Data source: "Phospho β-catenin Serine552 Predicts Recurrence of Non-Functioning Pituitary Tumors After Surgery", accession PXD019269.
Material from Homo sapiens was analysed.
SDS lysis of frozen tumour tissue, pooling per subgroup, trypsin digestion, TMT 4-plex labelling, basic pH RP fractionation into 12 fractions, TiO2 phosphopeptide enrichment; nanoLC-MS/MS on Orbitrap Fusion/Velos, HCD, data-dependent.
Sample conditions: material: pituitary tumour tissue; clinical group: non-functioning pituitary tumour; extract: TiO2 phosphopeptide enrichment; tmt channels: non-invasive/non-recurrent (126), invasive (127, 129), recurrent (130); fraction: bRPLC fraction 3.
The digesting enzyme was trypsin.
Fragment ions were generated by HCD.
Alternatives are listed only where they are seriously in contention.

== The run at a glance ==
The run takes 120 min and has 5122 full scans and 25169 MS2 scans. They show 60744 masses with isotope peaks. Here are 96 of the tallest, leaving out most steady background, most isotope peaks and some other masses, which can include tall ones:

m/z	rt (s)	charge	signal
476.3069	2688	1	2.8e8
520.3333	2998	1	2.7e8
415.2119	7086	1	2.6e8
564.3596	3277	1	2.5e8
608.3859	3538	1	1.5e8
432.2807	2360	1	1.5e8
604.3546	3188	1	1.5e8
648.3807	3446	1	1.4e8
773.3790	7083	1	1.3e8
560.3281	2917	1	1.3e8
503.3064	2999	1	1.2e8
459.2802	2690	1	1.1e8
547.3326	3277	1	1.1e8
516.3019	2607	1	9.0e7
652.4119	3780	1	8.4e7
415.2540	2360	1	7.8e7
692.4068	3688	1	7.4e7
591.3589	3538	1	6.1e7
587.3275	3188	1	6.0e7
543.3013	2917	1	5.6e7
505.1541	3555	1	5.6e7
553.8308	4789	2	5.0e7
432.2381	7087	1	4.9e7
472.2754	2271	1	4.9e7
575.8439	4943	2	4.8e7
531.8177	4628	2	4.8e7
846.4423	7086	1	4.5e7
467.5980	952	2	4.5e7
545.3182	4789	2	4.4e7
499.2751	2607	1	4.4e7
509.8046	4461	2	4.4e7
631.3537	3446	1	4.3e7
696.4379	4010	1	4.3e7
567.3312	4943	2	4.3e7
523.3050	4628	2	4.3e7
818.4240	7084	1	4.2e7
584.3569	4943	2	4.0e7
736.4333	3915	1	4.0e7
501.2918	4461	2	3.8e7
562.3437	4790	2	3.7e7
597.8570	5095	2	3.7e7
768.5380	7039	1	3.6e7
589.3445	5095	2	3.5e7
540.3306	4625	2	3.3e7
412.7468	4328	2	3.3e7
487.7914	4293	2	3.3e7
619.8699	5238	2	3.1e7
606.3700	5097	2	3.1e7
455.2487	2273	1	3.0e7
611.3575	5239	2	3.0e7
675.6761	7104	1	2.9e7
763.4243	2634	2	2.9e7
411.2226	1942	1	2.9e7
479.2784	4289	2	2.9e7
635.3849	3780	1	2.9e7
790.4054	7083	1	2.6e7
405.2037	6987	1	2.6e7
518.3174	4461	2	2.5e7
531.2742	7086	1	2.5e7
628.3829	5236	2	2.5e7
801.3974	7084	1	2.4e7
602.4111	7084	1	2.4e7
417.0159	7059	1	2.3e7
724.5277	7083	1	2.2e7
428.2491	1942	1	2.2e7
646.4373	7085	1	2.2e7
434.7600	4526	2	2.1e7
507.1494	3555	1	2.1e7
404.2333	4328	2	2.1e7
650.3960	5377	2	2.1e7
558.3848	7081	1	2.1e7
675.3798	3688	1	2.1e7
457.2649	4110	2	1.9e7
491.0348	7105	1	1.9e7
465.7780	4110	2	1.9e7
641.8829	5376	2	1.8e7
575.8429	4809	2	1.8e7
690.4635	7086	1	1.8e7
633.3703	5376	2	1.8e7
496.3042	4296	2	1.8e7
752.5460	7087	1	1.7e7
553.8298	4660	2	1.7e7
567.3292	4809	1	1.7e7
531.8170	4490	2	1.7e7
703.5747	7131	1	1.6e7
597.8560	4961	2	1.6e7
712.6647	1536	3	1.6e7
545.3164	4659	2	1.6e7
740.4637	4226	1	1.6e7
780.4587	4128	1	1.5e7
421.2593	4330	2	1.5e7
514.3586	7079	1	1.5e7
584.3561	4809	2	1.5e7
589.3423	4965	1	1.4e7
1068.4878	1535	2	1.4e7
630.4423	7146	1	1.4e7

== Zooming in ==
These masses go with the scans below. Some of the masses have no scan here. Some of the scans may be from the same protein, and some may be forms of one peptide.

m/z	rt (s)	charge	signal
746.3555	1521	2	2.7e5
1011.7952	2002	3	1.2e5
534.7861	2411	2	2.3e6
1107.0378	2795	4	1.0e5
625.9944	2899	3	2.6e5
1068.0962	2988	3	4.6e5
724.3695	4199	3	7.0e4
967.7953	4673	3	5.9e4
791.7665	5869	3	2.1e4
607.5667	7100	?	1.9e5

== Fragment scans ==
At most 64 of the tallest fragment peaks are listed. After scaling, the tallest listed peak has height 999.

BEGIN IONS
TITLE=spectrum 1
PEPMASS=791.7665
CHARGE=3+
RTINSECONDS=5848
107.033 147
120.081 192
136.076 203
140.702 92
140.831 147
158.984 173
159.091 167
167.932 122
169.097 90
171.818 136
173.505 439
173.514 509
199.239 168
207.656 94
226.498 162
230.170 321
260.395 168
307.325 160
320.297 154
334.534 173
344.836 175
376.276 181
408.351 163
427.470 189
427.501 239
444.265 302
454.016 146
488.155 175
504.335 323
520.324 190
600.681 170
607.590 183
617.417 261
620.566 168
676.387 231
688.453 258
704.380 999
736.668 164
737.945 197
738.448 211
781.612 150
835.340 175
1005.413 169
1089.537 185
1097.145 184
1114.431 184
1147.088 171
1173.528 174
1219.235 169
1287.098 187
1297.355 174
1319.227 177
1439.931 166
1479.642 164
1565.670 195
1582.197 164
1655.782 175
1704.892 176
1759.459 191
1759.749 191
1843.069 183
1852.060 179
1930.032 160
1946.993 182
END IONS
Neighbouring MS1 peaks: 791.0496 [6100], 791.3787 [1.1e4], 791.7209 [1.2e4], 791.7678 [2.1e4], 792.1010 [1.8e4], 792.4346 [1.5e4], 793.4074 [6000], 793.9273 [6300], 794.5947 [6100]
What each peak is: 136.076 imm. Y, 230.170 tag ion, 376.276 y1, 444.265 b2, 504.335 y2, 617.417 y3, 676.387 a4, 688.453 y4, 704.380 b4, 737.945 y12-H3PO4++, 738.448 y12-H3PO4++ isotope, 1930.032 y15
Match: (tmt)-DVPYPPPLS(ph)PAIEAIQK(tmt) (90%)
Source protein: Prostaglandin reductase 2 (PTGR2, Q8N8N7)

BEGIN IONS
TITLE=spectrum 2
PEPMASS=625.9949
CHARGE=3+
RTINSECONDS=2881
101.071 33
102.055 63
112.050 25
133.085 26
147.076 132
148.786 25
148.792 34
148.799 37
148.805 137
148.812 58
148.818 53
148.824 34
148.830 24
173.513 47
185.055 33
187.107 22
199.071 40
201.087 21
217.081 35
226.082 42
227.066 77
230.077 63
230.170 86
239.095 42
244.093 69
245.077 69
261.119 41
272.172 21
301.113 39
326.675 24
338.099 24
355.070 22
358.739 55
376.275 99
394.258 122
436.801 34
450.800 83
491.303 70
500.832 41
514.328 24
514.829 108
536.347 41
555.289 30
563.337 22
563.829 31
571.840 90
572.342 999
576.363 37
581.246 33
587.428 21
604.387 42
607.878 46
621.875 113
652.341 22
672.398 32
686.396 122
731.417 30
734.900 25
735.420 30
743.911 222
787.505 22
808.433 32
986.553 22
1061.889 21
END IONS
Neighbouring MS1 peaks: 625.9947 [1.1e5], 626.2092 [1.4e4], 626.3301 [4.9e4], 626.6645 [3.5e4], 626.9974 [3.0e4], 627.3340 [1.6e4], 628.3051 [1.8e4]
What each peak is: 101.071 imm. Q, 102.055 imm. E, 147.076 y1, 201.087 int. EA, 217.081 int. ED-CO, 227.066 int. ED-H2O, 230.170 tag ion, 244.093 y2-NH3, 245.077 int. ED, 261.119 y2, 358.739 b2++, 394.258 b3++, 450.800 b4++, 514.829 b5++, 563.337 b6-H2O++, 563.829 b6-NH3++, 572.342 b6++, 587.428 b1, 621.875 b7++, 686.396 b8++, 734.900 b9-H2O++, 743.911 b9++, 787.505 b3, 808.433 b10++
Match: (tmt)-K(tmt)EALQDVEDENQ (99%)
Source protein: 14-3-3 protein epsilon (YWHAE, P62258)

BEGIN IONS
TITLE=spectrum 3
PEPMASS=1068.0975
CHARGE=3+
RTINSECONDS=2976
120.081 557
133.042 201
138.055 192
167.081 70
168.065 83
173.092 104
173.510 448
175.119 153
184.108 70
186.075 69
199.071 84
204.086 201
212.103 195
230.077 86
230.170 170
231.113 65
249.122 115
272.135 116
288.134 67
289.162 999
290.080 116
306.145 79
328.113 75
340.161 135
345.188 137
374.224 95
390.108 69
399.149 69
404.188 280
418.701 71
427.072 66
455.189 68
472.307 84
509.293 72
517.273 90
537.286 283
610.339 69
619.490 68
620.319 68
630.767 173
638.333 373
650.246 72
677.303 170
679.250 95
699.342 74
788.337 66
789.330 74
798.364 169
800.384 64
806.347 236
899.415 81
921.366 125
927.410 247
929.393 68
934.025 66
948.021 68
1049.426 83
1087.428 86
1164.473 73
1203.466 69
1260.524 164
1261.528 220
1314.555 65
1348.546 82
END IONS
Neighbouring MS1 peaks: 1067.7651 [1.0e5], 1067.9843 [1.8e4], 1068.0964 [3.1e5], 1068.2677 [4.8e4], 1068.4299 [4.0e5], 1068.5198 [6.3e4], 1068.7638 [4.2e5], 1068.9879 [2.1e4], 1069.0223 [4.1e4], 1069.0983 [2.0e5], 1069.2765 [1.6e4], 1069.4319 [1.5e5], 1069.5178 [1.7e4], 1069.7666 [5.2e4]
What each peak is: 120.081 imm. F, 133.042 imm. C(cam), 175.119 y1, 230.170 tag ion, 272.135 y2-NH3, 289.162 y2, 1260.524 b8, 1261.528 b8 isotope
Match: (tmt)-AWAMY(ph)VDNNRSWFM(ox)HC(cam)NS(ph)HTNR (20%) or (tmt)-AWAMY(ph)VDNNRSWFM(ox)HC(cam)NSHT(ph)NR (10%) or (tmt)-AWAMY(ph)VDNNRS(ph)WFM(ox)HC(cam)NSHTNR (5%)
Localization is not certain.
Source protein: Tripartite motif-containing protein 67 (TRIM67, Q6ZTA4), if the peptide is right

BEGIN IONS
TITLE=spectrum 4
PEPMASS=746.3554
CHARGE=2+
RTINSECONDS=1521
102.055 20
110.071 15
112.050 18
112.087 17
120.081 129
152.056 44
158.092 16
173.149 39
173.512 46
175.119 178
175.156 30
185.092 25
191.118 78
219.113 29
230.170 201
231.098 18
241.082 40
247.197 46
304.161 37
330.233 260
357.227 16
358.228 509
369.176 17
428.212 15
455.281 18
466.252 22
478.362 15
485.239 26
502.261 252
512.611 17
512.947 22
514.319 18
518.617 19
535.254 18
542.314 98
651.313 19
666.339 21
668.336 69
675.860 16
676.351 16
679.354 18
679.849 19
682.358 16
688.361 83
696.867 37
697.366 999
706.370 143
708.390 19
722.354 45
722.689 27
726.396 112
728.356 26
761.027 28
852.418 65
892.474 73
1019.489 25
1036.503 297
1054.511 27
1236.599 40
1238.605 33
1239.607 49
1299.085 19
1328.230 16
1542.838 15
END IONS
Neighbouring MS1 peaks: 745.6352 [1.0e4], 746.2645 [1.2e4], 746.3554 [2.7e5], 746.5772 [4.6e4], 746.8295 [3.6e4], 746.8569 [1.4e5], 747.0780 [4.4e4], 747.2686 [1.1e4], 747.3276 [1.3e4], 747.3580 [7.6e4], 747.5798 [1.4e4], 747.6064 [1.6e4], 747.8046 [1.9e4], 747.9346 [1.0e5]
What each peak is: 102.055 imm. E, 112.087 imm. R-NH3, 158.092 y1-NH3, 175.119 y1, 185.092 int. PS, 230.170 tag ion, 231.098 int. TE, 304.161 y2, 330.233 a1, 358.228 b1, 369.176 int. PSPS, 455.281 b2, 485.239 y4-NH3, 502.261 y4, 514.319 a3, 542.314 b3, 668.336 y6-H3PO4, 697.366 p-H3PO4++, 708.390 b5-H2O, 726.396 b5, 852.418 y8-H3PO4, 892.474 b7-H3PO4, 1036.503 y10-H3PO4
Match: (tmt)-QPSPSPS(ph)PTER (98%)
Source protein: Protein PML (PML, P29590)

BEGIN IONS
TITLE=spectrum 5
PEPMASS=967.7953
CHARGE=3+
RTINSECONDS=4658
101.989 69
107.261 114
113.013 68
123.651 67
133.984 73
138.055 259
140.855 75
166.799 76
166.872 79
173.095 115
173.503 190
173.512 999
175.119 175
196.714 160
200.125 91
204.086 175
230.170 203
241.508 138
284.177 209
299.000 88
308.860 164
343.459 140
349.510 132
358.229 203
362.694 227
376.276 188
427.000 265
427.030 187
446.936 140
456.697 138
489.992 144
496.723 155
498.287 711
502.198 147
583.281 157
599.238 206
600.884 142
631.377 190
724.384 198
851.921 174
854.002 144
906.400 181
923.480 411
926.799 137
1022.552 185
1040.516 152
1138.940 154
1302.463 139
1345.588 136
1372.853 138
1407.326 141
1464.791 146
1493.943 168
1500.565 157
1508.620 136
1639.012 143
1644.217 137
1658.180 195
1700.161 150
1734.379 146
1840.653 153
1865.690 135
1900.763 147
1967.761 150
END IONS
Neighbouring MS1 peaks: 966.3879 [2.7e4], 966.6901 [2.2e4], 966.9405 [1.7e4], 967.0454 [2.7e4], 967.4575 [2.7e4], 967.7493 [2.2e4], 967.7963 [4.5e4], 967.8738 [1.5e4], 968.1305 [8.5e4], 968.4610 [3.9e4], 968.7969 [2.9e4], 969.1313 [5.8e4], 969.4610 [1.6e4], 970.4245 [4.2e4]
What each peak is: 175.119 y1, 230.170 tag ion, 358.229 b1, 498.287 b3-H3PO4, 599.238 int. PDGSQN, 631.377 y5, 724.384 b5-H3PO4, 923.480 y7, 1022.552 y8, 1040.516 y19++
Match: (tmt)-QAS(ph)PETSASPDGSQNLVYETELLR (90%)
Source protein: Golgin subfamily B member 1 (GOLGB1, Q14789)

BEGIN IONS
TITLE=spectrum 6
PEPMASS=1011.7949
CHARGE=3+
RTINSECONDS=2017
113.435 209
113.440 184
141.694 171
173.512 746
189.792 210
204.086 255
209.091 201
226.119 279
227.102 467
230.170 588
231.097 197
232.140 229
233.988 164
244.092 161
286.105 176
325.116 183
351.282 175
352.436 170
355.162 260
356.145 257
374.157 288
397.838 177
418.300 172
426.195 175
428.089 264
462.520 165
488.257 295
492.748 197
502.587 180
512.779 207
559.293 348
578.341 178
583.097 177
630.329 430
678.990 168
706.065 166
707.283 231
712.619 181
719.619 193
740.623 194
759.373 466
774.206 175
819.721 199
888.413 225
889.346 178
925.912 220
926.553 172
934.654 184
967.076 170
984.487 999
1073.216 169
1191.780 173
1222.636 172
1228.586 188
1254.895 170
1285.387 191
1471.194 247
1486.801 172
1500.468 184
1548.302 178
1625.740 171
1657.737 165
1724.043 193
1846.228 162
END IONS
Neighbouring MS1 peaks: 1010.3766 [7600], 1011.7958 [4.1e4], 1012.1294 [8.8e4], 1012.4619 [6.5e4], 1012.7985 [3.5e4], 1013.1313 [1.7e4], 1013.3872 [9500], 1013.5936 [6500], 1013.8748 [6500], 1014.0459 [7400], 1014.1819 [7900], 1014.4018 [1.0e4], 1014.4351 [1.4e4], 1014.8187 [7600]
What each peak is: 227.102 b2-H2O, 230.170 tag ion, 232.140 y2, 355.162 int. EPQ, 356.145 b3-H2O, 374.157 b3, 426.195 int. AEPQ, 488.257 y5, 492.748 y10++, 559.293 y6, 630.329 y7, 759.373 y8, 984.487 y10
Match: (ac)-TTESGSDSESK(tmt)PDQEAEPQEAAGAQGR (90%)
Source protein: Band 4.1-like protein 3 (EPB41L3, Q9Y2J2)

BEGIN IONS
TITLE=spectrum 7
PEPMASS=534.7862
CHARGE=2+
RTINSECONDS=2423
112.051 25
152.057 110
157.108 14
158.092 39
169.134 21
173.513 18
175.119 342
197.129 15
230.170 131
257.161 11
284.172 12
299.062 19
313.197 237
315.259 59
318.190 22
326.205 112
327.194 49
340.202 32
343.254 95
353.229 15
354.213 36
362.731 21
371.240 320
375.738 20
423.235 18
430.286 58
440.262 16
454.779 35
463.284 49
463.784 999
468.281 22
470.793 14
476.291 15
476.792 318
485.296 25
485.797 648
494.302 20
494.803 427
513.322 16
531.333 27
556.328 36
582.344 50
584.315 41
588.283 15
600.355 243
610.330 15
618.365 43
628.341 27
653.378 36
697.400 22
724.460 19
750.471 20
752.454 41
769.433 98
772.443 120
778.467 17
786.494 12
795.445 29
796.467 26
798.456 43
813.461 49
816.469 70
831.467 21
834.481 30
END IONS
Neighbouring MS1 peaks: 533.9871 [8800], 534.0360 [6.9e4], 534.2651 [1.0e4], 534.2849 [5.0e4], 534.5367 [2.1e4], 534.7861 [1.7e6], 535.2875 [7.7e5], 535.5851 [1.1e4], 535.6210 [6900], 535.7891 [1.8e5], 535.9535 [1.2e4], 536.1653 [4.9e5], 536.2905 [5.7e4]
What each peak is: 157.108 y1-H2O, 158.092 y1-NH3, 175.119 y1, 230.170 tag ion, 257.161 y2-NH3, 315.259 a1, 343.254 b1, 353.229 y3-H2O, 354.213 y3-NH3, 371.240 y3, 430.286 b2, 440.262 y4-H3PO4, 485.797 p-H3PO4++, 513.322 b3-H2O, 531.333 b3, 600.355 b4-H3PO4, 628.341 y6-H3PO4
Match: (tmt)-LSTS(ph)PVR (99%)
Source protein: Band 4.1-like protein 3 (EPB41L3, Q9Y2J2)

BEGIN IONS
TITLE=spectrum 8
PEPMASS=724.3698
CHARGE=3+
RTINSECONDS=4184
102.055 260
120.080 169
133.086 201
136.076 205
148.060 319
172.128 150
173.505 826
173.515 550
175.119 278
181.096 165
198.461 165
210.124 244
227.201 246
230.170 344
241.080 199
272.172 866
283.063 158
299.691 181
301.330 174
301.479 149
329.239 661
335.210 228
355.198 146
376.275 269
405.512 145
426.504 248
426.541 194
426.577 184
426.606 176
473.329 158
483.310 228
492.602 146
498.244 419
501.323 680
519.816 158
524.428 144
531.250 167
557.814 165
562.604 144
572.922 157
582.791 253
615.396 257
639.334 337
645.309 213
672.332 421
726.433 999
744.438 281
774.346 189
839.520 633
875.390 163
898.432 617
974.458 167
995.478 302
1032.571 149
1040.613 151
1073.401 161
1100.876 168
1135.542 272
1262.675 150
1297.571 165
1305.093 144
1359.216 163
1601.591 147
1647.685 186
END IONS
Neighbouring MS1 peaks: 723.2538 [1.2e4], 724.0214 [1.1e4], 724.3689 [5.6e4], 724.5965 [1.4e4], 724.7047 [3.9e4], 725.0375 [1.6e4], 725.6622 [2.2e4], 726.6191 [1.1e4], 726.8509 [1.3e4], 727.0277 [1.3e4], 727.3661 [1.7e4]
What each peak is: 102.055 imm. E, 175.119 y1, 230.170 tag ion, 272.172 y2, 473.329 a3, 483.310 b3-H2O, 498.244 y9++, 501.323 b3, 672.332 y6, 726.433 b6, 839.520 b7, 898.432 y8, 995.478 y9, 1135.542 y11-H3PO4
Match: (tmt)-ASLPAGLVGT(ph)PPESPSEPR (99%)
Source protein: Paralemmin-3 (PALM3, A6NDB9)

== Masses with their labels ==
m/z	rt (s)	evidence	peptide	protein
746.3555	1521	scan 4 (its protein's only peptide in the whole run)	(tmt)-QPSPSPS(ph)PTER	PML (rests on one peptide)
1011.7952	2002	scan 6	(ac)-TTESGSDSESK(tmt)PDQEAEPQEAAGAQGR	EPB41L3
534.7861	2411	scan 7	(tmt)-LSTS(ph)PVR	EPB41L3
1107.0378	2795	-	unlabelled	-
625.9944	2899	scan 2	(tmt)-K(tmt)EALQDVEDENQ	YWHAE
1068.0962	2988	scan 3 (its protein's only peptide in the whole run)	(tmt)-AWAMY(ph)VDNNRSWFM(ox)HC(cam)NS(ph)HTNR (only a guess)	TRIM67, if the peptide is right (rests on one peptide)
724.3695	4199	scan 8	(tmt)-ASLPAGLVGT(ph)PPESPSEPR	PALM3
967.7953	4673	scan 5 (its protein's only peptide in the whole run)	(tmt)-QAS(ph)PETSASPDGSQNLVYETELLR	GOLGB1 (rests on one peptide)
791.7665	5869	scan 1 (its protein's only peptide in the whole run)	(tmt)-DVPYPPPLS(ph)PAIEAIQK(tmt)	PTGR2 (rests on one peptide)
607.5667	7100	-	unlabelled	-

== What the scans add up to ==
- Scans 6 and 7: 2 peptides of Band 4.1-like protein 3 (EPB41L3, Q9Y2J2). These scans cover residues 2-28 and 759-765 of its 1087 residues.